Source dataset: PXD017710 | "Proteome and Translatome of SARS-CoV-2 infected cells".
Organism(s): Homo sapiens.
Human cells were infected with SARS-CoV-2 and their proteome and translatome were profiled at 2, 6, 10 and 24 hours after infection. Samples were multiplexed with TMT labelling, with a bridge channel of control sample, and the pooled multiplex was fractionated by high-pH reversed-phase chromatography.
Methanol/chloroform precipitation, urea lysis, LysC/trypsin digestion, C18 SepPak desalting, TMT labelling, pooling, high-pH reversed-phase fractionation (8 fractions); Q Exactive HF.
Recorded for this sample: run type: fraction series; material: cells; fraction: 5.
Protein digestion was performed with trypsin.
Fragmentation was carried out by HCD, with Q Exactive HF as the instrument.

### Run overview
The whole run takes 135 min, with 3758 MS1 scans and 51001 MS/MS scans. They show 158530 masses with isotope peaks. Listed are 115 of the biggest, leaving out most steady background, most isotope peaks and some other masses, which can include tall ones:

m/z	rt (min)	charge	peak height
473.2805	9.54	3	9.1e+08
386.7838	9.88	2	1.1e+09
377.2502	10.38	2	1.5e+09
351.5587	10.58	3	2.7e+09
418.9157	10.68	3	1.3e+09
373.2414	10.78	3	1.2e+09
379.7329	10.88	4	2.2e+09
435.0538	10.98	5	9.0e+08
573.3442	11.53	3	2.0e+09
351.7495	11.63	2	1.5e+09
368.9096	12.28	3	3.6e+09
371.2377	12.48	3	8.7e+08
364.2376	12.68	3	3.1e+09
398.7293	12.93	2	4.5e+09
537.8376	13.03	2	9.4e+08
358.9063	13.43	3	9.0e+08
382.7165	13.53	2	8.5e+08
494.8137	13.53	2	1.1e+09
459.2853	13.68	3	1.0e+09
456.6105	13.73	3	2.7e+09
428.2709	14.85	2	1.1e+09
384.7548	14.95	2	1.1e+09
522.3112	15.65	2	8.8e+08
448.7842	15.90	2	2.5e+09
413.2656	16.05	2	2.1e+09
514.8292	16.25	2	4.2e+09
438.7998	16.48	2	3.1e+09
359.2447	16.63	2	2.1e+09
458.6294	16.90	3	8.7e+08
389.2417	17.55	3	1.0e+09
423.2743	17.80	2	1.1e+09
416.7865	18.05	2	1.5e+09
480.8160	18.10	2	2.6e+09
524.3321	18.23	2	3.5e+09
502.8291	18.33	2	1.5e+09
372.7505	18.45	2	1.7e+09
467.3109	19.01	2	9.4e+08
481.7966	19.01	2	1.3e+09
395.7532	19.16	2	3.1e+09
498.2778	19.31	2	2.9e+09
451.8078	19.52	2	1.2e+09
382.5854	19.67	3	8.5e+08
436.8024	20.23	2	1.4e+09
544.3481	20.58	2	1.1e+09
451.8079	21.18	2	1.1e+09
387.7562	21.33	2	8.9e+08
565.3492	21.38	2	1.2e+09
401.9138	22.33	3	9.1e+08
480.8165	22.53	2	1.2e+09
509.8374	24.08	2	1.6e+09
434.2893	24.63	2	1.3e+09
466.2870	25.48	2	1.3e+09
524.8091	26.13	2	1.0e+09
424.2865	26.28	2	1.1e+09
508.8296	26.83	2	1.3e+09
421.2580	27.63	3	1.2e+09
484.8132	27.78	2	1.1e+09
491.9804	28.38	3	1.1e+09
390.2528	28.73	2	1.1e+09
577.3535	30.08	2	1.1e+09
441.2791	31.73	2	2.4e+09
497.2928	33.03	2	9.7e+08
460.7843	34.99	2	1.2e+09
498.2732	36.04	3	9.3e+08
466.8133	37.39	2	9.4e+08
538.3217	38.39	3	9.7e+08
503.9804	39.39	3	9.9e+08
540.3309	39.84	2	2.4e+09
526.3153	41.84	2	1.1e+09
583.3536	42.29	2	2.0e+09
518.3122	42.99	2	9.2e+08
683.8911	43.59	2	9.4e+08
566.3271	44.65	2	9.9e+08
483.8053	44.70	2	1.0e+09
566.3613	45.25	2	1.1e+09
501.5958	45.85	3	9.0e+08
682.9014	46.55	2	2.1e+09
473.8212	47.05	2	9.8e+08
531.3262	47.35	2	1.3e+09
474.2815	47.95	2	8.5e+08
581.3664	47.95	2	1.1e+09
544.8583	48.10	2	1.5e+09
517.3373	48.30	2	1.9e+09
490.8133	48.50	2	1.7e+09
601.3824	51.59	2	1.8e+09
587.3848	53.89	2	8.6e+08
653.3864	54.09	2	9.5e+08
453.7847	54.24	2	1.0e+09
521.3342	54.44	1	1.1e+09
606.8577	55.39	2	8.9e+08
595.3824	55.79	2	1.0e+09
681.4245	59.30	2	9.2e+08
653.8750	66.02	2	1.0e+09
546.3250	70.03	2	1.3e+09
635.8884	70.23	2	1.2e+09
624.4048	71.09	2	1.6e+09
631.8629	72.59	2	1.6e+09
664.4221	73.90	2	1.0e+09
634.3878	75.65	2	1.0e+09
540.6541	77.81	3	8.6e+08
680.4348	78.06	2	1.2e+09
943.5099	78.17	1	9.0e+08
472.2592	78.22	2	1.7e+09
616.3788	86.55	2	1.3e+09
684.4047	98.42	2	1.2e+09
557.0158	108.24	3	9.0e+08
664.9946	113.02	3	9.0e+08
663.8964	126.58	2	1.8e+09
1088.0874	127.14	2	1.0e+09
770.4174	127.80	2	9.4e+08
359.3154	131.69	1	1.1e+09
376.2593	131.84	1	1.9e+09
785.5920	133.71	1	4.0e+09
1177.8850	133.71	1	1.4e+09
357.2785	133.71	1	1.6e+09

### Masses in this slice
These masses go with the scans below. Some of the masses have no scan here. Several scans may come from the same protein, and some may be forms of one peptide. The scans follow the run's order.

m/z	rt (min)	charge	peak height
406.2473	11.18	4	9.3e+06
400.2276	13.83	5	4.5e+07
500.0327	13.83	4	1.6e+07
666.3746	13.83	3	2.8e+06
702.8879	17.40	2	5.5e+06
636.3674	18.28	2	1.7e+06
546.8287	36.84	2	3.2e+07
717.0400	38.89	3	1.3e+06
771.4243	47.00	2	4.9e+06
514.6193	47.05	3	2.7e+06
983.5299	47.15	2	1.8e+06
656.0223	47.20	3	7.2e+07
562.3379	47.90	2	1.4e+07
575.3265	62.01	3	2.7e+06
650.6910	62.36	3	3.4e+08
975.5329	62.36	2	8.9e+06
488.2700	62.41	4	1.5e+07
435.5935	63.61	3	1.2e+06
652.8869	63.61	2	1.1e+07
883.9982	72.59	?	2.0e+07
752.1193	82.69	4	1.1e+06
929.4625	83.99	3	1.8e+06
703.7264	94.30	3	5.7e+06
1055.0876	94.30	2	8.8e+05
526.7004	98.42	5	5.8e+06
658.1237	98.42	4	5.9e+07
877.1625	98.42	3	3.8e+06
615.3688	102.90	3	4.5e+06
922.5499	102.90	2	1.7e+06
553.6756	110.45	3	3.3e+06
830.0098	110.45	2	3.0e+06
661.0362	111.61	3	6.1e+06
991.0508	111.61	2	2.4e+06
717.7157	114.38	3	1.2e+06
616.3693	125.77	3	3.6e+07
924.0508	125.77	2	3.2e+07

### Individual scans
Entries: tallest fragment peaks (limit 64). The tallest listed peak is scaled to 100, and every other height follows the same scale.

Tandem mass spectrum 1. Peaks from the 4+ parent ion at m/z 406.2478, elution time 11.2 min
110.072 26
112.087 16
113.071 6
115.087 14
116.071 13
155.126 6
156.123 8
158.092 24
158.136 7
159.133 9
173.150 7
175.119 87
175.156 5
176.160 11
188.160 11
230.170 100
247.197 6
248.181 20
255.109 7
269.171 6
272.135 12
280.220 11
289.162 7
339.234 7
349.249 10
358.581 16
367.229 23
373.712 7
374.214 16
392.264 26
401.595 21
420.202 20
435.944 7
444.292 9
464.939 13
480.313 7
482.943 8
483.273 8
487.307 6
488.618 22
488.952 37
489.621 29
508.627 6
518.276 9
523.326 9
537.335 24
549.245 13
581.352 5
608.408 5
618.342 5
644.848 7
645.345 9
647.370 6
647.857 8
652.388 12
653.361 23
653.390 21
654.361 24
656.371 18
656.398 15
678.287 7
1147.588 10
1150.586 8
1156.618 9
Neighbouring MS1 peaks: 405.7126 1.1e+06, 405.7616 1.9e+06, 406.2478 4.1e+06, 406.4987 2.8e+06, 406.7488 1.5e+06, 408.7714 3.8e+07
Proposed peptide: [+229.1629]-K[+229.1629]K[+229.1629]EEMNR 0.99
Source protein: DnaJ homolog subfamily C member 2 (DNAJC2, Q99543)
Peaks accounted for: y1 (175.119), y2 (289.162), y3 (420.202), y4 (549.245), y5 (678.287), y6++ (518.276), b3+++ (358.581), b4+++ (401.595), y1-NH3 (158.092), y2-NH3 (272.135), immonium R-NH3 (112.087), cleaved tag (230.170)

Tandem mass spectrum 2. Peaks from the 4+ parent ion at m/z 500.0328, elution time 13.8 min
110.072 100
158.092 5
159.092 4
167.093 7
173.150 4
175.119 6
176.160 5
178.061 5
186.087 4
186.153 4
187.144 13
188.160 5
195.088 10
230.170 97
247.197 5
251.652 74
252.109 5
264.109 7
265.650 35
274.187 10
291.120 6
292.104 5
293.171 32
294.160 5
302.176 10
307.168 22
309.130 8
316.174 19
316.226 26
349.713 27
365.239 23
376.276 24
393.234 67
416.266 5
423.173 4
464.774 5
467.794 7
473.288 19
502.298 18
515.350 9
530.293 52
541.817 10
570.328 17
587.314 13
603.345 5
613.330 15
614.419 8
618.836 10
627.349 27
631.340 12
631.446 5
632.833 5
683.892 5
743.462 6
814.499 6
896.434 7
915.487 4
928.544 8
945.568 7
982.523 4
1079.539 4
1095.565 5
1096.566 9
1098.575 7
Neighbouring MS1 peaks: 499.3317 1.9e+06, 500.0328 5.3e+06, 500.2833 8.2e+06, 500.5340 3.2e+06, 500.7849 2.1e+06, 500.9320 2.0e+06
Proposed peptide: [+229.1629]-YHTINGHNAEVRK[+229.1629] 0.99
Source protein: Heterogeneous nuclear ribonucleoproteins A2/B1 (HNRNPA2B1, P22626)
Peaks accounted for: y1 (376.276), y3 (631.446), y3++ (316.226), y5++ (416.266), y6 (945.568), y6++ (473.288), y7++ (541.817), y8++ (570.328), y9++ (627.349), y10++ (683.892), b1 (393.234), b2 (530.293), b2++ (265.650), b3 (631.340), b3++ (316.174), b6 (915.487), y2-NH3 (515.350), y3-NH3 (614.419), y4-NH3 (743.462), y5-NH3 (814.499), y6-NH3 (928.544), y6-NH3++ (464.774), y9-NH3++ (618.836), b3-H2O (613.330), b3-H2O++ (307.168), a1 (365.239), a2 (502.298), a3 (603.345), internal-NA-CO (158.092), internal-GH-CO (167.093), internal-NA (186.087), internal-GH (195.088), internal-HN (252.109), internal-NGH (309.130), internal-NGHN (423.173), immonium H (110.072), cleaved tag (230.170)

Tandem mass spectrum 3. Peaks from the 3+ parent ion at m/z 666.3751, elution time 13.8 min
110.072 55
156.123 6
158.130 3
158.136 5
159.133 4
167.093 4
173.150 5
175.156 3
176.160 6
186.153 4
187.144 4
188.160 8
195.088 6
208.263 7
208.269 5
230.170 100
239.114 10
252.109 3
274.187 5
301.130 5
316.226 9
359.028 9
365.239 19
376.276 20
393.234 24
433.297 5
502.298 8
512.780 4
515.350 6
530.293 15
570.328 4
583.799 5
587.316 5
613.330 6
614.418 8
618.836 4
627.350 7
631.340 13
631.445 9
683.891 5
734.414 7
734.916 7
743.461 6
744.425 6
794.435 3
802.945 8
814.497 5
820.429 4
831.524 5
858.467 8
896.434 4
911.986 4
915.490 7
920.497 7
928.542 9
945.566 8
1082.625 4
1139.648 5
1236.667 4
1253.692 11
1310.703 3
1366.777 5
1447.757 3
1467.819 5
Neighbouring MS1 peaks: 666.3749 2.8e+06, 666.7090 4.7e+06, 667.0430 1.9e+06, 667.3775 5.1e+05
The same neutral mass as scan 2, at another charge and at about the same time. The peaks in common include that scan's b6, y1, y3, y3++, y6, y8++, y9++ and y10++.
Proposed peptide: [+229.1629]-YHTINGHNAEVRK[+229.1629] 0.99
Source protein: Heterogeneous nuclear ribonucleoproteins A2/B1 (HNRNPA2B1, P22626)
Peaks accounted for: y1 (376.276), y3 (631.445), y3++ (316.226), y5 (831.524), y6 (945.566), y7 (1082.625), y8 (1139.648), y8++ (570.328), y9 (1253.692), y9++ (627.350), y10 (1366.777), y10++ (683.891), y11 (1467.819), y11++ (734.414), y12++ (802.945), b1 (393.234), b2 (530.293), b3 (631.340), b4 (744.425), b5 (858.467), b6 (915.490), b8++ (583.799), y2-NH3 (515.350), y3-NH3 (614.418), y4-NH3 (743.461), y5-NH3 (814.497), y6-NH3 (928.542), y9-NH3 (1236.667), y9-NH3++ (618.836), y12-NH3++ (794.435), b3-H2O (613.330), a1 (365.239), a2 (502.298), internal-GH-CO (167.093), internal-GH (195.088), internal-HT (239.114), internal-HN (252.109), immonium H (110.072), cleaved tag (230.170), y11++ iso1 (734.916)

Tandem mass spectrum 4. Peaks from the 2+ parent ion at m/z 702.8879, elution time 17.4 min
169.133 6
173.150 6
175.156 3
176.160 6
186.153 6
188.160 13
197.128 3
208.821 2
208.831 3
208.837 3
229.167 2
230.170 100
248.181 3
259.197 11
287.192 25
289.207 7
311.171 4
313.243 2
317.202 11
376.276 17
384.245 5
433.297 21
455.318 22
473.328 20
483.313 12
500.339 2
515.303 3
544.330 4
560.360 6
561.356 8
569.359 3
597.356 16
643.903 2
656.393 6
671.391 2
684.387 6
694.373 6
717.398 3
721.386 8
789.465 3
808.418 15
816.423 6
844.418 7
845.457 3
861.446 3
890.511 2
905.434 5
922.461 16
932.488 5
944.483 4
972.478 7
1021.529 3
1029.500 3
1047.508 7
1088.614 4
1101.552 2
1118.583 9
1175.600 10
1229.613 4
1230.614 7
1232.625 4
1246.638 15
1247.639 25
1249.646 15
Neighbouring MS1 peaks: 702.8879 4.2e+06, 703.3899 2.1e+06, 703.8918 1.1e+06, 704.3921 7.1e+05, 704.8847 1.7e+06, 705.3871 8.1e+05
Proposed peptide: [+229.1629]-GPVNSC[+57.0215]QGK[+229.1629] 0.99
Source protein: Structural maintenance of chromosomes flexible hinge domain-containing protein 1 (SMCHD1, A6NHR9)
Peaks accounted for: y1 (376.276), y2 (433.297), y3 (561.356), y4 (721.386), y5 (808.418), y6 (922.461), y7 (1021.529), y8 (1118.583), b1 (287.192), b2 (384.245), b3 (483.313), b4 (597.356), b5 (684.387), b6 (844.418), b7 (972.478), b8 (1029.500), y3-NH3 (544.330), y6-NH3 (905.434), y8-NH3 (1101.552), a1 (259.197), a3 (455.318), a4 (569.359), a5 (656.393), a6 (816.423), a7 (944.483), precursor-NH3++ (694.373), internal-PVN (311.171), cleaved tag (230.170)

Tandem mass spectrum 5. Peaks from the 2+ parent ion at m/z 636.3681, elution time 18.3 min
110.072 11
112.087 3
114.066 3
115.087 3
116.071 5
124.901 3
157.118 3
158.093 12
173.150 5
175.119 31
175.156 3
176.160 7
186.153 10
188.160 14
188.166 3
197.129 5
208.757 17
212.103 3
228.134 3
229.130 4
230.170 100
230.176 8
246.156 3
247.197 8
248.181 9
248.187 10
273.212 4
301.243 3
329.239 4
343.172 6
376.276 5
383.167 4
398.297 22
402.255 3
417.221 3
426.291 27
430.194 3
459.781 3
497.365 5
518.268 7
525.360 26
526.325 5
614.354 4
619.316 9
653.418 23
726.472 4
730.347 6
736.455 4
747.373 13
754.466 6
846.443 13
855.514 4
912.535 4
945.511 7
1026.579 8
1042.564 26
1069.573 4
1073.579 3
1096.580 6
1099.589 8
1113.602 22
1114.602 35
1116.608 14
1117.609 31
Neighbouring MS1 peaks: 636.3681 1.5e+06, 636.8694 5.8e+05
Proposed peptide: [+229.1629]-PVVQTTGNAR 0.99
Source protein: Neutral cholesterol ester hydrolase 1 (NCEH1, Q6PIU2)
Peaks accounted for: y1 (175.119), y2 (246.156), y4 (417.221), y5 (518.268), y6 (619.316), y7 (747.373), y8 (846.443), y9 (945.511), b2 (426.291), b3 (525.360), b4 (653.418), b5 (754.466), b6 (855.514), b7 (912.535), b8 (1026.579), y1-NH3 (158.093), y2-NH3 (229.130), y3-NH3 (343.172), y7-NH3 (730.347), b5-H2O (736.455), a2 (398.297), a3 (497.365), a5 (726.472), immonium R-NH3 (112.087), cleaved tag (230.170)

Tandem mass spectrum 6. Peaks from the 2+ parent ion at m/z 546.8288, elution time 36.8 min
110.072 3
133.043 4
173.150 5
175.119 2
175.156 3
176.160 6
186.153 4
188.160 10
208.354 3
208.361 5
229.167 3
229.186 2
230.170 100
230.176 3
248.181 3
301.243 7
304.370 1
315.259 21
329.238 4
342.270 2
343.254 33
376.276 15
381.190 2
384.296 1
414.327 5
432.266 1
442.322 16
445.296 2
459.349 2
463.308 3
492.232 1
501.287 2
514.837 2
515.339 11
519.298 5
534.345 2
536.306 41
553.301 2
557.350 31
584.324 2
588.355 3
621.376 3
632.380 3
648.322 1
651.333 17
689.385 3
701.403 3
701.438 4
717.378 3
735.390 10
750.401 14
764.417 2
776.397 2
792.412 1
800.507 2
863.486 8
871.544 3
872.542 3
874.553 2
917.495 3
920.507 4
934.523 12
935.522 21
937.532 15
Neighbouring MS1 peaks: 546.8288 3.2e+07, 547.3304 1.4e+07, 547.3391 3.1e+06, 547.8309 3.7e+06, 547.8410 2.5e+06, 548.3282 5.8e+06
Proposed peptide: no peptide assigned

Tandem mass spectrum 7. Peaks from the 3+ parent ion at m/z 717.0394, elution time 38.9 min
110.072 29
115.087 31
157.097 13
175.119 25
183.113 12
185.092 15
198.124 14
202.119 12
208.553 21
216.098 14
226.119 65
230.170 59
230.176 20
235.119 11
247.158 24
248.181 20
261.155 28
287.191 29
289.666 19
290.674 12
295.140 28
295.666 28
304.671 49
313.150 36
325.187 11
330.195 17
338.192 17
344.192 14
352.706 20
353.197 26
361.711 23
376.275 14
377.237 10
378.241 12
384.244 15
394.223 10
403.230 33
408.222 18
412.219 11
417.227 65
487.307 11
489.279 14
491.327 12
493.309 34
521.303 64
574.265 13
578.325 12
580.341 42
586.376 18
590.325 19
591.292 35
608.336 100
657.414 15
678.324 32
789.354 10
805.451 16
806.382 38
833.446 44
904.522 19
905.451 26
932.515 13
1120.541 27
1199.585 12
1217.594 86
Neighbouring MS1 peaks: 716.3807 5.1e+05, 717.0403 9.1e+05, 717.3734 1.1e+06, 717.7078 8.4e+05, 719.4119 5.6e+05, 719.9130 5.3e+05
Proposed peptide: [+229.1629]-GPHSPQVPSQVQSPMTSR 0.99
Source protein: Signal-induced proliferation-associated 1-like protein 1 (SIPA1L1, O43166)
Peaks accounted for: y1 (175.119), y5 (591.292), y6 (678.324), y7 (806.382), y8 (905.451), y10 (1120.541), y11 (1217.594), b1 (287.191), b2 (384.244), b3 (521.303), b3++ (261.155), b4 (608.336), b4++ (304.671), b5++ (353.197), b6 (833.446), b6++ (417.227), b7 (932.515), y5-NH3 (574.265), y7-NH3 (789.354), y11-H2O (1199.585), b4-H2O (590.325), b4-H2O++ (295.666), b5-H2O++ (344.192), b6-H2O++ (408.222), a3 (493.309), a4 (580.341), a6 (805.451), a7 (904.522), internal-SP-CO (157.097), internal-SP (185.092), internal-PQ-CO (198.124), internal-SQ (216.098), internal-PQ (226.119), internal-PH (235.119), internal-SPQ-H2O (295.140), internal-SPQ (313.150), internal-PQV (325.187), internal-SPQV (412.219), immonium H (110.072), cleaved tag (230.170)

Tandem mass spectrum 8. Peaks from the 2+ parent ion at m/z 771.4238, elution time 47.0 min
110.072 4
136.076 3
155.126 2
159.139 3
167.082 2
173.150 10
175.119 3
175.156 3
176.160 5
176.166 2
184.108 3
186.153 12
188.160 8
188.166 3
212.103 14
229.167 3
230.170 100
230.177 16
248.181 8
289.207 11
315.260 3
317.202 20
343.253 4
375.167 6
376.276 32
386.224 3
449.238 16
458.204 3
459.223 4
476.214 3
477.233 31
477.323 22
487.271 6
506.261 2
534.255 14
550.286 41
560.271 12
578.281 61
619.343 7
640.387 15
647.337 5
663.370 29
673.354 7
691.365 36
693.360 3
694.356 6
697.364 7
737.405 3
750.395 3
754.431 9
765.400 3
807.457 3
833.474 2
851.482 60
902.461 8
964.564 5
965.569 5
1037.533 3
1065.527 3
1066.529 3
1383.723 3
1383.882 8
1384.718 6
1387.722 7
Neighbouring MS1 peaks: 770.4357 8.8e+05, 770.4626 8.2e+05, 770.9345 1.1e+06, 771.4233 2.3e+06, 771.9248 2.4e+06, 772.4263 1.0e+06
Proposed peptide: [+229.1629]-SC[+57.0215]TLPNYTK[+229.1629] 0.99
Source protein: Structural maintenance of chromosomes flexible hinge domain-containing protein 1 (SMCHD1, A6NHR9)
Peaks accounted for: y1 (376.276), y2 (477.323), y3 (640.387), y4 (754.431), y5 (851.482), y6 (964.564), b1 (317.202), b2 (477.233), b3 (578.281), b4 (691.365), b6 (902.461), b7 (1065.527), y4-NH3 (737.405), y5-H2O (833.474), b2-H2O (459.223), b3-H2O (560.271), b4-H2O (673.354), a1 (289.207), a2 (449.238), a3 (550.286), a4 (663.370), a7 (1037.533), internal-PN-CO (184.108), internal-PN (212.103), internal-C[+57.0215]TL (375.167), internal-PNYT (476.214), immonium Y (136.076), cleaved tag (230.170), y6 iso1 (965.569), b7 iso1 (1066.529)

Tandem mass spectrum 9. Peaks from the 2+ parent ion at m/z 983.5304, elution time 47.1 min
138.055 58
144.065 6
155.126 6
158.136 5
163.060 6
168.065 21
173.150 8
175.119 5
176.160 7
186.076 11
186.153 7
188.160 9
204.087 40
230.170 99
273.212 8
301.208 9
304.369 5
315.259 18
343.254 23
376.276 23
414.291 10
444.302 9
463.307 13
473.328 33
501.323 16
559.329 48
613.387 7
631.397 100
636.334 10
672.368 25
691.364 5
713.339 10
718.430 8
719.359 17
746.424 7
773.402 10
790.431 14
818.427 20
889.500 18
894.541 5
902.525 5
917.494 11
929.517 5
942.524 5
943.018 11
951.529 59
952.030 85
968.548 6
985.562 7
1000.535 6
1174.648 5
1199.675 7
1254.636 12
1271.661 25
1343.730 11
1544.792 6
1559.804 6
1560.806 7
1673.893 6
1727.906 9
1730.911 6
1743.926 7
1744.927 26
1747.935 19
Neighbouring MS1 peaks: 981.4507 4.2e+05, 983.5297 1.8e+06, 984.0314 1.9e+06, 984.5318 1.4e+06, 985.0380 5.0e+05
Proposed peptide: [+229.1629]-LTDC[+57.0215]VVM[+15.9949]RDPASK[+229.1629] 0.99
Source protein: Heterogeneous nuclear ribonucleoproteins A2/B1 (HNRNPA2B1, P22626)
Peaks accounted for: y1 (376.276), y2 (463.307), y4 (631.397), y5 (746.424), y6 (902.525), b1 (343.254), b2 (444.302), b3 (559.329), b4 (719.359), b5 (818.427), b6 (917.494), y4-H2O (613.387), y7-CH4SO (985.562), y10-CH4SO (1343.730), y12-CH4SO (1559.804), b7-CH4SO (1000.535), b9-CH4SO (1271.661), a1 (315.259), a4 (691.364), a5 (790.431), a6 (889.500), precursor-CH4SO++ (951.529), cleaved tag (230.170), precursor-CH4SO++ iso1 (952.030), y12-CH4SO iso1 (1560.806)

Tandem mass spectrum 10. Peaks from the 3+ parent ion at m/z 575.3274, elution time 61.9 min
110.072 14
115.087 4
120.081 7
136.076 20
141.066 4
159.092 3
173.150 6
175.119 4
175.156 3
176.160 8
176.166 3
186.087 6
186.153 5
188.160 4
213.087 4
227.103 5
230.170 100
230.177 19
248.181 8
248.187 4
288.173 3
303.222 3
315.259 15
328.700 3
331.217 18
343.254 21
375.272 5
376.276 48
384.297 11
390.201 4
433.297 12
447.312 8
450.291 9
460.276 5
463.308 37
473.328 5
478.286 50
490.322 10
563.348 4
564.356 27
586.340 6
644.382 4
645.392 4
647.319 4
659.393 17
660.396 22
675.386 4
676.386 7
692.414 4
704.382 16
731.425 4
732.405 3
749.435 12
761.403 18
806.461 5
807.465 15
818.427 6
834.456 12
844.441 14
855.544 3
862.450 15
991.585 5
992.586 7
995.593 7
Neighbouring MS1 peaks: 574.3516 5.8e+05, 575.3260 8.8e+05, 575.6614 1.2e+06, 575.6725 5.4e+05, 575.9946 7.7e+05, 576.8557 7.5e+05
Proposed peptide: [+229.1629]-TFPEGTLGQTSK[+229.1629] 0.99
Source protein: GRB2-associated-binding protein 1 (GAB1, Q13480)
Peaks accounted for: y1 (376.276), y2 (463.308), y3 (564.356), y4 (692.414), y5 (749.435), b1 (331.217), b2 (478.286), b4 (704.382), b5 (761.403), b6 (862.450), y4-NH3 (675.386), y5-H2O (731.425), y5-NH3 (732.405), b2-H2O (460.276), b6-H2O (844.441), a1 (303.222), a2 (450.291), a4 (676.386), a6 (834.456), immonium F (120.081), cleaved tag (230.170)

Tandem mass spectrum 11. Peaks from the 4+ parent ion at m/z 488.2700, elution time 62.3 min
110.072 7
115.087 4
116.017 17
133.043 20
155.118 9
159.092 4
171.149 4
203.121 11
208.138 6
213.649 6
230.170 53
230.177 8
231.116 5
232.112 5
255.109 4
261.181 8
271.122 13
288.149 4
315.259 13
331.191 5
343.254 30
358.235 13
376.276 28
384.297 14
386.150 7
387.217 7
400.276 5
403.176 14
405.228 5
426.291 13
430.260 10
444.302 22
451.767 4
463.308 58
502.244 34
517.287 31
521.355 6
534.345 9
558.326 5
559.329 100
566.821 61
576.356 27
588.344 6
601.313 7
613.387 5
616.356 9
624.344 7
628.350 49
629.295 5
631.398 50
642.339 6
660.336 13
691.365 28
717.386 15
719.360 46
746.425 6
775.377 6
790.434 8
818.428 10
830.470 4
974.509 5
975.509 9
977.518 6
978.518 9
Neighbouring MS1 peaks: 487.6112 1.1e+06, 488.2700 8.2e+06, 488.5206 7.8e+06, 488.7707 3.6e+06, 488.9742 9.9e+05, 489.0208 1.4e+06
Against scan 9, the neutral mass is about 16.00 Da lighter. Recurring here: that scan's b2, b3, b4, b5, y1, y2, y4 and y5.
Proposed peptide: [+229.1629]-LTDC[+57.0215]VVMRDPASK[+229.1629] 0.99
Source protein: Heterogeneous nuclear ribonucleoproteins A2/B1 (HNRNPA2B1, P22626)
Peaks accounted for: y1 (376.276), y2 (463.308), y3 (534.345), y4 (631.398), y5 (746.425), y6++ (451.767), y7++ (517.287), y8++ (566.821), y9++ (616.356), b1 (343.254), b2 (444.302), b3 (559.329), b4 (719.360), b5 (818.428), b9++ (660.336), y4-H2O (613.387), b2-H2O (426.291), a1 (315.259), a4 (691.365), a5 (790.434), internal-VM-CO (203.121), internal-VM (231.116), internal-MR (288.149), internal-VMR (387.217), internal-MRD (403.176), internal-VMRD (502.244), immonium C(cam) (133.043), cleaved tag (230.170)

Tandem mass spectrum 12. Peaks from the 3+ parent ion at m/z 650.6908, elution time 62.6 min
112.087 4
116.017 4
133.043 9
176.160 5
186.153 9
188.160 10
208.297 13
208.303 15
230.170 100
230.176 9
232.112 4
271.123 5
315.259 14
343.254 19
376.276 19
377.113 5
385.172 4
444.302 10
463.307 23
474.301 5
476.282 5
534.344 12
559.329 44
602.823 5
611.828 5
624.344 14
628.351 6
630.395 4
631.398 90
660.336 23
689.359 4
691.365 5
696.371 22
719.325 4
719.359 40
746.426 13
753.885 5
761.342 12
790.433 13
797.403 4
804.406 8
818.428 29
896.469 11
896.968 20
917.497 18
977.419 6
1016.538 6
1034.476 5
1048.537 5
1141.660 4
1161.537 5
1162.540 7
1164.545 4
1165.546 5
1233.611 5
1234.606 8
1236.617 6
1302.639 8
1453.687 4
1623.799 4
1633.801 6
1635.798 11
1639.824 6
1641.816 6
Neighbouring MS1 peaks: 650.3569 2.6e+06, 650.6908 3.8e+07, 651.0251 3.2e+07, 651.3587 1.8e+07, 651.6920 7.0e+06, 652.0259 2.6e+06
The same neutral mass as scan 11, at another charge and at about the same time. The peaks in common include scan 11's b4, b5, b9++, y1, y2, y3, y4 and y5.
Proposed peptide: [+229.1629]-LTDC[+57.0215]VVMRDPASK[+229.1629] 0.99
Source protein: Heterogeneous nuclear ribonucleoproteins A2/B1 (HNRNPA2B1, P22626)
Peaks accounted for: y1 (376.276), y2 (463.307), y3 (534.344), y4 (631.398), y5 (746.426), y10++ (696.371), y11++ (753.885), y12++ (804.406), b1 (343.254), b2 (444.302), b3 (559.329), b4 (719.359), b5 (818.428), b6 (917.497), b7 (1048.537), b8++ (602.823), b9++ (660.336), y7-NH3 (1016.538), b9-NH3 (1302.639), a1 (315.259), a4 (691.365), a5 (790.433), internal-TDC[+57.0215] (377.113), immonium R-NH3 (112.087), immonium C(cam) (133.043), cleaved tag (230.170)

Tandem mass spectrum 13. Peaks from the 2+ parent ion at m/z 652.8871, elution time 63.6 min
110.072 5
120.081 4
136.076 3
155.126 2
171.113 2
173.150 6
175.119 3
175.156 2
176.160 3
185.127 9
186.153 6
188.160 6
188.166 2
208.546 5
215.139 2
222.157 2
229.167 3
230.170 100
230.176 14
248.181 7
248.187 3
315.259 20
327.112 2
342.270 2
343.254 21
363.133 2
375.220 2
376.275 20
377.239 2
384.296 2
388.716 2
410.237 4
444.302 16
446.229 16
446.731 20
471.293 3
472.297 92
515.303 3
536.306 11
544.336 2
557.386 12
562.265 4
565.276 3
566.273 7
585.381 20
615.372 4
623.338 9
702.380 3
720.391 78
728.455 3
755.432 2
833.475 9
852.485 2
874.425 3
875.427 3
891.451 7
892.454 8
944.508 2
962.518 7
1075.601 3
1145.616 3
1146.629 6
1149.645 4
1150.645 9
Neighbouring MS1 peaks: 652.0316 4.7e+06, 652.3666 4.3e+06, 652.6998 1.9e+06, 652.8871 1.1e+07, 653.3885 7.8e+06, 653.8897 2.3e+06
Proposed peptide: [+229.1629]-IEIPSC[+57.0215]K[+229.1629] 0.99
Source protein: Structural maintenance of chromosomes flexible hinge domain-containing protein 1 (SMCHD1, A6NHR9)
Peaks accounted for: y1 (376.275), y2 (536.306), y3 (623.338), y4 (720.391), y5 (833.475), y6 (962.518), b1 (343.254), b2 (472.297), b3 (585.381), y4-H2O (702.380), y6-H2O (944.508), a1 (315.259), a2 (444.302), a3 (557.386), cleaved tag (230.170)

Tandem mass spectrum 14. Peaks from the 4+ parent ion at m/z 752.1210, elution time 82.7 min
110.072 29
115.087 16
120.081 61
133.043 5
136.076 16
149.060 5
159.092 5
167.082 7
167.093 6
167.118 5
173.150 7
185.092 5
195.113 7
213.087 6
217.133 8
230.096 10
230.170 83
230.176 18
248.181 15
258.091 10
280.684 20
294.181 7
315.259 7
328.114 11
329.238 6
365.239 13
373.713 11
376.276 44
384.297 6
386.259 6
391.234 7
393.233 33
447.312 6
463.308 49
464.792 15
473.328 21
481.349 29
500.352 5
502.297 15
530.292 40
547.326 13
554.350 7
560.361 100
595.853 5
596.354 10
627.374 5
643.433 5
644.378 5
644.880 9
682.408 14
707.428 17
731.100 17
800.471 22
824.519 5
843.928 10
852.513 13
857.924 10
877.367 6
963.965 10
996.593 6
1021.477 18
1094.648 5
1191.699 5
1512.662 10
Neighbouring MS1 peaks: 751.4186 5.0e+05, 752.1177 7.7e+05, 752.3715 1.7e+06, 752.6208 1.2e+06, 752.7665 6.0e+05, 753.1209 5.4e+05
Proposed peptide: [+229.1629]-YHPFLYDRETYPDDPC[+57.0215]FPSK[+229.1629] 0.90
Source protein: Structural maintenance of chromosomes flexible hinge domain-containing protein 1 (SMCHD1, A6NHR9)
Peaks accounted for: y1 (376.276), y2 (463.308), y3 (560.361), y3++ (280.684), y4 (707.428), b1 (393.233), b2 (530.292), b11++ (857.924), b13++ (963.965), b14++ (1021.477), a1 (365.239), a2 (502.297), internal-PS-H2O (167.082), internal-PS (185.092), internal-PD (213.087), internal-PC[+57.0215]-CO (230.096), internal-PC[+57.0215] (258.091), internal-PDD (328.114), immonium H (110.072), immonium F (120.081), immonium C(cam) (133.043), immonium Y (136.076), cleaved tag (230.170)

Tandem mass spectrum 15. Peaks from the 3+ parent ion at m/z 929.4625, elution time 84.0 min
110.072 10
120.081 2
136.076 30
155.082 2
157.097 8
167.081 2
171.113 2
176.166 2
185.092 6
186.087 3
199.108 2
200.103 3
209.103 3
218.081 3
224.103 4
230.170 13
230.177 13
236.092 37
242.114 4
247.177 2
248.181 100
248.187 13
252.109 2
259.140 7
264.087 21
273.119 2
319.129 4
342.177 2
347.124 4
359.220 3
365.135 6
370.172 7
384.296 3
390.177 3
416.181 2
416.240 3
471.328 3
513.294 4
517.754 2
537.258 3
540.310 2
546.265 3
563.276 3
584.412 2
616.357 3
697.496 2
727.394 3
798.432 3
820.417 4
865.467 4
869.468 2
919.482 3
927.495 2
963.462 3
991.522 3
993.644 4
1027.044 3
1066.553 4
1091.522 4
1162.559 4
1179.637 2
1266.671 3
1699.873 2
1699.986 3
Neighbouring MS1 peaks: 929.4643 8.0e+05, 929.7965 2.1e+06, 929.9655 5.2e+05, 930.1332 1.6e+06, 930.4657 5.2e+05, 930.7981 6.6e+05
Proposed peptide: not identified

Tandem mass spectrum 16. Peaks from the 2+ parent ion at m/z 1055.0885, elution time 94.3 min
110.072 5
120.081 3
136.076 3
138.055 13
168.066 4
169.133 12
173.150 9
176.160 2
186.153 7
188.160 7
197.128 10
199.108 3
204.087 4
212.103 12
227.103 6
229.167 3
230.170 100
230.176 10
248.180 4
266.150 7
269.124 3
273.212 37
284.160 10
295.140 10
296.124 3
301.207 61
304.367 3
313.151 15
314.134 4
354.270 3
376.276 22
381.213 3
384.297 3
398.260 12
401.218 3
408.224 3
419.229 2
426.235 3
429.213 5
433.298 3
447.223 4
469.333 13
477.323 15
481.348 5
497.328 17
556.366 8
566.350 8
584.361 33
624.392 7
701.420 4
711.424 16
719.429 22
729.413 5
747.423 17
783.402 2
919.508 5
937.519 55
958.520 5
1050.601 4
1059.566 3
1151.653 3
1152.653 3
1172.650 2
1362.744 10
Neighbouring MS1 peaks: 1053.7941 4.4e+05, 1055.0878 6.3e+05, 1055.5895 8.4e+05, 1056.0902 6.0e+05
Proposed peptide: [+229.1629]-APVSYPNTLPESFTK[+229.1629] 0.99
Source protein: Negative elongation factor B (NELFB, Q8WX92)
Peaks accounted for: y1 (376.276), y2 (477.323), y3 (624.392), y4 (711.424), y6 (937.519), y7 (1050.601), y8 (1151.653), y10 (1362.744), b1 (301.207), b2 (398.260), b3 (497.328), b4 (584.361), b5 (747.423), b7 (958.520), b8 (1059.566), b9 (1172.650), y6-H2O (919.508), b4-H2O (566.350), b5-H2O (729.413), a1 (273.212), a3 (469.333), a4 (556.366), a5 (719.429), internal-PV-CO (169.133), internal-PV (197.128), internal-PE-CO (199.108), internal-PN (212.103), internal-PE (227.103), internal-PVS-H2O (266.150), internal-PVS (284.160), internal-PNT-H2O (295.140), internal-PES-H2O (296.124), internal-PNT (313.151), internal-PES (314.134), internal-PNTL (426.235), internal-PVSY (447.223), immonium F (120.081), immonium Y (136.076), cleaved tag (230.170), y8 iso1 (1152.653)

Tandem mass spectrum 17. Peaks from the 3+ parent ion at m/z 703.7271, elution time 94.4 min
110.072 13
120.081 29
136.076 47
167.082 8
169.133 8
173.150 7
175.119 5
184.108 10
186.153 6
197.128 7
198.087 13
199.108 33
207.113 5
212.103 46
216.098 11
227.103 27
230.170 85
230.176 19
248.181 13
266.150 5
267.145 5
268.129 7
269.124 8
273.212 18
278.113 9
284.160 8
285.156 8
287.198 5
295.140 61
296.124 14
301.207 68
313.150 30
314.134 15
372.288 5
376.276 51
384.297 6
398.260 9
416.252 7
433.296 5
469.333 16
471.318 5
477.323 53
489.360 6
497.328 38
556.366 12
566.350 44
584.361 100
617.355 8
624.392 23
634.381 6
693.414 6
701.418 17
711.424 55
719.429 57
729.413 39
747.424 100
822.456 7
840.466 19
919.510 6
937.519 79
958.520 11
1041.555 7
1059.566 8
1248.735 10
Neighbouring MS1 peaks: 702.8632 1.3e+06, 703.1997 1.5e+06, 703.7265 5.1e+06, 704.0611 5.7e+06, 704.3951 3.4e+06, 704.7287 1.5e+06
Same neutral mass as scan 16, at another charge and at about the same time. Shared peaks include scan 16's b5, b7, b8, y1, y2, y3, y4 and y6.
Proposed peptide: [+229.1629]-APVSYPNTLPESFTK[+229.1629] 0.99
Source protein: Negative elongation factor B (NELFB, Q8WX92)
Peaks accounted for: y1 (376.276), y2 (477.323), y3 (624.392), y4 (711.424), y5 (840.466), y6 (937.519), b1 (301.207), b2 (398.260), b3 (497.328), b4 (584.361), b5 (747.424), b7 (958.520), b8 (1059.566), y4-H2O (693.414), y5-H2O (822.456), y6-H2O (919.510), b4-H2O (566.350), b5-H2O (729.413), b8-H2O (1041.555), a1 (273.212), a3 (469.333), a4 (556.366), a5 (719.429), internal-PV-CO (169.133), internal-PN-CO (184.108), internal-PV (197.128), internal-NT-H2O (198.087), internal-PE-CO (199.108), internal-PN (212.103), internal-NT (216.098), internal-PE (227.103), internal-PVS-H2O (266.150), internal-PVS (284.160), internal-PNT-H2O (295.140), internal-PES-H2O (296.124), internal-PNT (313.150), internal-PES (314.134), immonium F (120.081), immonium Y (136.076), cleaved tag (230.170)

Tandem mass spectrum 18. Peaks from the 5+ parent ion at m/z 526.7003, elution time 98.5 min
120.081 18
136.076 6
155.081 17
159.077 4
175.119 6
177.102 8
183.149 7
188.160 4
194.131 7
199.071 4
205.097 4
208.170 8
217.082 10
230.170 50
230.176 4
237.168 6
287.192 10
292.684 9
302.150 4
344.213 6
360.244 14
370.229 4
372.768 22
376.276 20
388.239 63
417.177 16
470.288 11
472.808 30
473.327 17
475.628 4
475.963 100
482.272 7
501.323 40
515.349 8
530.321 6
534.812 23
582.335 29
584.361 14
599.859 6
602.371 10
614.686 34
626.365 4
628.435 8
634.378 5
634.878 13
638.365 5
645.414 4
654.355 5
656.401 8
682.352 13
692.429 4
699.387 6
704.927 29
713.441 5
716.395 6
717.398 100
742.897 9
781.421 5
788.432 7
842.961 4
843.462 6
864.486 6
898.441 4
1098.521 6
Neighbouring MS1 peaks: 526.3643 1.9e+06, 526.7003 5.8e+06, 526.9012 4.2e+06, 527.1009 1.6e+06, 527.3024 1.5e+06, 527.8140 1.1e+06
Proposed peptide: [+229.1629]-GTITDAPGFDPLRDAEVLRK[+229.1629] 0.99
Source protein: Annexin A11 (ANXA11, P50995)
Peaks accounted for: y1 (376.276), y4++ (372.768), y6++ (472.808), y7++ (530.321), y10++ (713.441), y10+++ (475.963), y13+++ (582.335), y14+++ (614.686), y15+++ (638.365), b1 (287.192), b2 (388.239), b3 (501.323), b4 (602.371), b5 (717.398), b6 (788.432), y2-NH3 (515.349), y3-NH3 (628.435), y8-NH3++ (599.859), y9-NH3++ (656.401), y10-NH3++ (704.927), y13-NH3++ (864.486), b2-H2O (370.229), b4-H2O (584.361), b5-H2O (699.387), a2 (360.244), a3 (473.327), internal-PG (155.081), internal-GF-CO (177.102), internal-TD-H2O (199.071), internal-GF (205.097), internal-TD (217.082), internal-PGF (302.150), internal-PGFD (417.177), internal-DPLR (482.272), internal-PLRDAE (682.352), immonium F (120.081), cleaved tag (230.170)

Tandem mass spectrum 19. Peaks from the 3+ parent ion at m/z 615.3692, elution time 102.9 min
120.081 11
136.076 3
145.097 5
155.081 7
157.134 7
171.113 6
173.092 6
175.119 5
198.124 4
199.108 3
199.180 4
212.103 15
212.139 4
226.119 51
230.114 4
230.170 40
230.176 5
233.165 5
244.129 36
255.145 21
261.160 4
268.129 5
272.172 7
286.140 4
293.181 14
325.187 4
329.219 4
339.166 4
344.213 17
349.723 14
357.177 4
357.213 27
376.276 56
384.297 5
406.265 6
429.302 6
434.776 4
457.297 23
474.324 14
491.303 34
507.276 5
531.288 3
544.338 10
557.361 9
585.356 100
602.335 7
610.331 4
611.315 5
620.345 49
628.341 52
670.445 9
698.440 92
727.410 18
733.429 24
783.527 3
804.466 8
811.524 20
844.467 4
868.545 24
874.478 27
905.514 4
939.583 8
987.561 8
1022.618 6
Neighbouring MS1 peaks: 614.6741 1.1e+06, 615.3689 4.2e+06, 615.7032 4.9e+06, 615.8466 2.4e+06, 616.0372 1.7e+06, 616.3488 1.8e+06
Proposed peptide: [+229.1629]-NLQLLGATAIEDK[+229.1629] 0.99
Source protein: Phospholipid-transporting ATPase IA (ATP8A1, Q9Y2Q0)
Peaks accounted for: y1 (376.276), y2 (491.303), y3 (620.345), y4 (733.429), y5 (804.466), y6 (905.514), b1 (344.213), b2 (457.297), b3 (585.356), b4 (698.440), b5 (811.524), b6 (868.545), b7 (939.583), y3-H2O (602.335), b8-H2O (1022.618), a2 (429.302), a3 (557.361), a4 (670.445), a5 (783.527), internal-AT-CO (145.097), internal-AT-H2O (155.081), internal-LG (171.113), internal-AT (173.092), internal-GAT-H2O (212.103), internal-ATA-H2O (226.119), internal-GAT (230.114), internal-ATA (244.129), internal-ATAI (357.213), cleaved tag (230.170)

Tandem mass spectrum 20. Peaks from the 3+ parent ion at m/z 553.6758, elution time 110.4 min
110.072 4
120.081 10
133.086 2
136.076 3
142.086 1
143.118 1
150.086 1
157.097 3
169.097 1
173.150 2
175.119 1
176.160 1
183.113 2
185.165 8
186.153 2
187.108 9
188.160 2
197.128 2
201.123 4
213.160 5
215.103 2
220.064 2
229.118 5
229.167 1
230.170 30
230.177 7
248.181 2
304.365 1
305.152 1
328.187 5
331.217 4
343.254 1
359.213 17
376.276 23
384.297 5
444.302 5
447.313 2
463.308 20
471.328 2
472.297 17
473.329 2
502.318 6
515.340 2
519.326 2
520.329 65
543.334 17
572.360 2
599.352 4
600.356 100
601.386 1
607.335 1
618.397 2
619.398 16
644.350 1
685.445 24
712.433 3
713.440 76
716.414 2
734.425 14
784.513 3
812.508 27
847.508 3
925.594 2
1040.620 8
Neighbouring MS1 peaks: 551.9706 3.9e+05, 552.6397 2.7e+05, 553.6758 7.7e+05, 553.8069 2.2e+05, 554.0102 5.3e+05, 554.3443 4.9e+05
Proposed peptide: [+229.1629]-EIAGIVLDVGSK[+229.1629] 0.99
Source protein: Quinone oxidoreductase-like protein 1 (CRYZL1, O95825)
Peaks accounted for: y1 (376.276), y2 (463.308), y3 (520.329), y4 (619.398), y5 (734.425), y6 (847.508), b1 (359.213), b2 (472.297), b3 (543.334), b4 (600.356), b5 (713.440), b6 (812.508), b7 (925.594), b8 (1040.620), y3-H2O (502.318), y4-H2O (601.386), y5-H2O (716.414), a1 (331.217), a2 (444.302), a3 (515.340), a4 (572.360), a5 (685.445), a6 (784.513), internal-VG (157.097), internal-IV-CO (185.165), internal-DV-CO (187.108), internal-LD-CO (201.123), internal-IV (213.160), internal-DV (215.103), internal-LD (229.118), internal-VLD (328.187), cleaved tag (230.170)

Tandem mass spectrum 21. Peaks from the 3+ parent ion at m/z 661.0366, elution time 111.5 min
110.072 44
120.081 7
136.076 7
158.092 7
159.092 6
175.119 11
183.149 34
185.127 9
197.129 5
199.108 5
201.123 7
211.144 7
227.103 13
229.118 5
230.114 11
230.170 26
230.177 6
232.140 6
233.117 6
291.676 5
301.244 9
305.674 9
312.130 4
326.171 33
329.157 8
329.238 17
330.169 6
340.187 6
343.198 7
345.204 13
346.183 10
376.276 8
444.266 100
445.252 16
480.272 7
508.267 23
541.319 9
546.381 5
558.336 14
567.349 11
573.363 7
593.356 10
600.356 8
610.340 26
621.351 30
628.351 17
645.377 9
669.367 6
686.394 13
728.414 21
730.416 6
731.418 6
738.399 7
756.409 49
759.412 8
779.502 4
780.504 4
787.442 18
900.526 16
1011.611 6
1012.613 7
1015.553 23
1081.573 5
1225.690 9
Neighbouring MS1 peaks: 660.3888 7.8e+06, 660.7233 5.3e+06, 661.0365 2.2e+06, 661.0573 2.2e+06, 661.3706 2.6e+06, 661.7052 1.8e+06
Proposed peptide: [+229.1629]-VDPSQPIDLTQLVNGR 0.99
Source protein: Large ribosomal subunit protein uL15m (MRPL15, Q9P015)
Peaks accounted for: y1 (175.119), y2 (232.140), y3 (346.183), y4 (445.252), y5 (558.336), y6 (686.394), y7 (787.442), y8 (900.526), y9 (1015.553), y11 (1225.690), b1 (329.238), b2 (444.266), b3 (541.319), b4 (628.351), b5 (756.409), b8 (1081.573), y1-NH3 (158.092), y3-NH3 (329.157), y6-NH3 (669.367), b4-H2O (610.340), b5-H2O (738.399), a1 (301.244), a4 (600.356), a5 (728.414), internal-PI-CO (183.149), internal-ID-CO (201.123), internal-PI (211.144), internal-ID (229.118), internal-TQ (230.114), internal-PID (326.171), internal-DLT (330.169), internal-LTQ (343.198), cleaved tag (230.170)

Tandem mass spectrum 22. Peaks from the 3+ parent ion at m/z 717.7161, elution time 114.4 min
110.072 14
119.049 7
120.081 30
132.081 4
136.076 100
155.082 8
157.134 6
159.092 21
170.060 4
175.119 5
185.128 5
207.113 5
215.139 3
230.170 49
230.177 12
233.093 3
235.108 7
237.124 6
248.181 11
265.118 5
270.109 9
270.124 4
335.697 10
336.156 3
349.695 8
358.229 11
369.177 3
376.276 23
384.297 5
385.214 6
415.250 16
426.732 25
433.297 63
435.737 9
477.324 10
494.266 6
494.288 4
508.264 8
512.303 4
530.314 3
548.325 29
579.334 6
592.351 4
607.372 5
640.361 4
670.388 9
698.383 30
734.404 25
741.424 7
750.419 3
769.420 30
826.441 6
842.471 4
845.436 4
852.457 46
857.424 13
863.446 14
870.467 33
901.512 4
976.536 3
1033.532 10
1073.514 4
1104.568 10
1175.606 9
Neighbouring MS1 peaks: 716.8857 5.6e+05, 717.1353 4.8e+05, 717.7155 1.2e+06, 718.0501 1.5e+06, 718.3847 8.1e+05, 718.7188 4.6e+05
Proposed peptide: [+229.1629]-QGPWATYAAIEWDGK[+229.1629] 0.99
Source protein: Structural maintenance of chromosomes flexible hinge domain-containing protein 1 (SMCHD1, A6NHR9)
Peaks accounted for: y1 (376.276), y2 (433.297), y3 (548.325), y4 (734.404), y5 (863.446), y6 (976.536), b1 (358.229), b2 (415.250), b3 (512.303), b4 (698.383), b5 (769.420), b6 (870.467), b7 (1033.532), b8 (1104.568), b9 (1175.606), y3-H2O (530.314), y5-H2O (845.436), b3-H2O (494.288), b6-H2O (852.457), a4 (670.388), a5 (741.424), a6 (842.471), internal-GP (155.082), internal-AI-CO (157.134), internal-AI (185.128), internal-YA-CO (207.113), internal-YA (235.108), internal-TY-CO (237.124), internal-TY (265.118), internal-ATY (336.156), immonium Y (136.076), immonium W (159.092), cleaved tag (230.170)

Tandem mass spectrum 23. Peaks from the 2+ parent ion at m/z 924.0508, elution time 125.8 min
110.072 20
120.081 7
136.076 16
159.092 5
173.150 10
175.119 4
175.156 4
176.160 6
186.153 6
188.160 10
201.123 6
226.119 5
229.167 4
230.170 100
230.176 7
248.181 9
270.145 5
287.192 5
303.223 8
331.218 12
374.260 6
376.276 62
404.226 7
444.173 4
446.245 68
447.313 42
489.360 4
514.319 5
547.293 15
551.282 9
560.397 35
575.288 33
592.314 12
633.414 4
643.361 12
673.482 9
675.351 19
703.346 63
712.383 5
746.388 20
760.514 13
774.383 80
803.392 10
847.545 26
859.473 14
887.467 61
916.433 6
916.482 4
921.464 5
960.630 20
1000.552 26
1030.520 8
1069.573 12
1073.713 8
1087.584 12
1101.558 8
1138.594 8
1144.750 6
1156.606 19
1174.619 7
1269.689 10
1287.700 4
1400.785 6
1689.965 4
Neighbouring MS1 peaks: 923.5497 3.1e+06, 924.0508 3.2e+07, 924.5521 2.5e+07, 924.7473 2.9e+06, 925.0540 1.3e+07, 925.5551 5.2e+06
Proposed peptide: [+229.1629]-TDEQALLSSILAK[+229.1629] 0.99
Source protein: Ragulator complex protein LAMTOR1 (LAMTOR1, Q6IAA8)
Peaks accounted for: y1 (376.276), y2 (447.313), y3 (560.397), y4 (673.482), y5 (760.514), y6 (847.545), y7 (960.630), y8 (1073.713), y9 (1144.750), b1 (331.218), b2 (446.245), b3 (575.288), b4 (703.346), b5 (774.383), b6 (887.467), b7 (1000.552), b8 (1087.584), b9 (1174.619), b10 (1287.700), b11 (1400.785), b8-H2O (1069.573), b9-H2O (1156.606), b10-H2O (1269.689), a1 (303.223), a3 (547.293), a4 (675.351), a5 (746.388), a6 (859.473), internal-LS (201.123), internal-DEQA (444.173), cleaved tag (230.170)

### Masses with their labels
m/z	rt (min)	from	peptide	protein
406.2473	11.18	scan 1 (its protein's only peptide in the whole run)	[+229.1629]-K[+229.1629]K[+229.1629]EEMNR	DNAJC2 (rests on one peptide)
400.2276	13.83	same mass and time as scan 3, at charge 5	[+229.1629]-YHTINGHNAEVRK[+229.1629]	HNRNPA2B1
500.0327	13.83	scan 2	[+229.1629]-YHTINGHNAEVRK[+229.1629]	HNRNPA2B1
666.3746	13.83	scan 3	[+229.1629]-YHTINGHNAEVRK[+229.1629]	HNRNPA2B1
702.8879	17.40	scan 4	[+229.1629]-GPVNSC[+57.0215]QGK[+229.1629]	SMCHD1
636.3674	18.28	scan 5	[+229.1629]-PVVQTTGNAR	NCEH1
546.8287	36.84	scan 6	unassigned	-
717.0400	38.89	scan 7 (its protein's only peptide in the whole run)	[+229.1629]-GPHSPQVPSQVQSPMTSR	SIPA1L1 (rests on one peptide)
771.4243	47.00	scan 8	[+229.1629]-SC[+57.0215]TLPNYTK[+229.1629]	SMCHD1
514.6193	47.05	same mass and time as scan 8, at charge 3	[+229.1629]-SC[+57.0215]TLPNYTK[+229.1629]	SMCHD1
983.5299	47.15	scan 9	[+229.1629]-LTDC[+57.0215]VVM[+15.9949]RDPASK[+229.1629]	HNRNPA2B1
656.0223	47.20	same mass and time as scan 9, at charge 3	[+229.1629]-LTDC[+57.0215]VVM[+15.9949]RDPASK[+229.1629]	HNRNPA2B1
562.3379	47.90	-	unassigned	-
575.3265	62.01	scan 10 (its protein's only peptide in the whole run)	[+229.1629]-TFPEGTLGQTSK[+229.1629]	GAB1 (rests on one peptide)
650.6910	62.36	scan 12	[+229.1629]-LTDC[+57.0215]VVMRDPASK[+229.1629]	HNRNPA2B1
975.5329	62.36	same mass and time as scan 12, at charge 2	[+229.1629]-LTDC[+57.0215]VVMRDPASK[+229.1629]	HNRNPA2B1
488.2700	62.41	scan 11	[+229.1629]-LTDC[+57.0215]VVMRDPASK[+229.1629]	HNRNPA2B1
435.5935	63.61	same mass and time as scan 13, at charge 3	[+229.1629]-IEIPSC[+57.0215]K[+229.1629]	SMCHD1
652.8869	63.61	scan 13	[+229.1629]-IEIPSC[+57.0215]K[+229.1629]	SMCHD1
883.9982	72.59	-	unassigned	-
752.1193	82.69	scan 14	[+229.1629]-YHPFLYDRETYPDDPC[+57.0215]FPSK[+229.1629]	SMCHD1
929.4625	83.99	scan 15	unassigned	-
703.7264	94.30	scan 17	[+229.1629]-APVSYPNTLPESFTK[+229.1629]	NELFB
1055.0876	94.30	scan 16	[+229.1629]-APVSYPNTLPESFTK[+229.1629]	NELFB
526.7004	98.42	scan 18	[+229.1629]-GTITDAPGFDPLRDAEVLRK[+229.1629]	ANXA11
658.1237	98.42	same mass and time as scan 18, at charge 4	[+229.1629]-GTITDAPGFDPLRDAEVLRK[+229.1629]	ANXA11
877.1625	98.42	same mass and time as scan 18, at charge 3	[+229.1629]-GTITDAPGFDPLRDAEVLRK[+229.1629]	ANXA11
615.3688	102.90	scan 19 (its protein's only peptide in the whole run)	[+229.1629]-NLQLLGATAIEDK[+229.1629]	ATP8A1 (rests on one peptide)
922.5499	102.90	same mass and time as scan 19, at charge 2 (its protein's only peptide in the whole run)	[+229.1629]-NLQLLGATAIEDK[+229.1629]	ATP8A1 (rests on one peptide)
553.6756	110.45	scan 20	[+229.1629]-EIAGIVLDVGSK[+229.1629]	CRYZL1
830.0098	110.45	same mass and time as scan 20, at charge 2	[+229.1629]-EIAGIVLDVGSK[+229.1629]	CRYZL1
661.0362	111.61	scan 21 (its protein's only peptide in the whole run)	[+229.1629]-VDPSQPIDLTQLVNGR	MRPL15 (rests on one peptide)
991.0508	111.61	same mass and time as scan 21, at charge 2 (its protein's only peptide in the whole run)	[+229.1629]-VDPSQPIDLTQLVNGR	MRPL15 (rests on one peptide)
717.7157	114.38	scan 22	[+229.1629]-QGPWATYAAIEWDGK[+229.1629]	SMCHD1
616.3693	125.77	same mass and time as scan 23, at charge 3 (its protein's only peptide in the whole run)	[+229.1629]-TDEQALLSSILAK[+229.1629]	LAMTOR1 (rests on one peptide)
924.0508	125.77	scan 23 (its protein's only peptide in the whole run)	[+229.1629]-TDEQALLSSILAK[+229.1629]	LAMTOR1 (rests on one peptide)

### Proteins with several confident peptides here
- Scans 2, 3, 9, 11 and 12: 2 peptides of Heterogeneous nuclear ribonucleoproteins A2/B1 (HNRNPA2B1, P22626). These scans cover residues 47-59 and 174-186 of its 353 residues.
- Scans 4, 8, 13, 14 and 22: 5 peptides of Structural maintenance of chromosomes flexible hinge domain-containing protein 1 (SMCHD1, A6NHR9). These scans cover residues 429-448, 593-607, 892-900, 1013-1019 and 1709-1717 of its 2005 residues.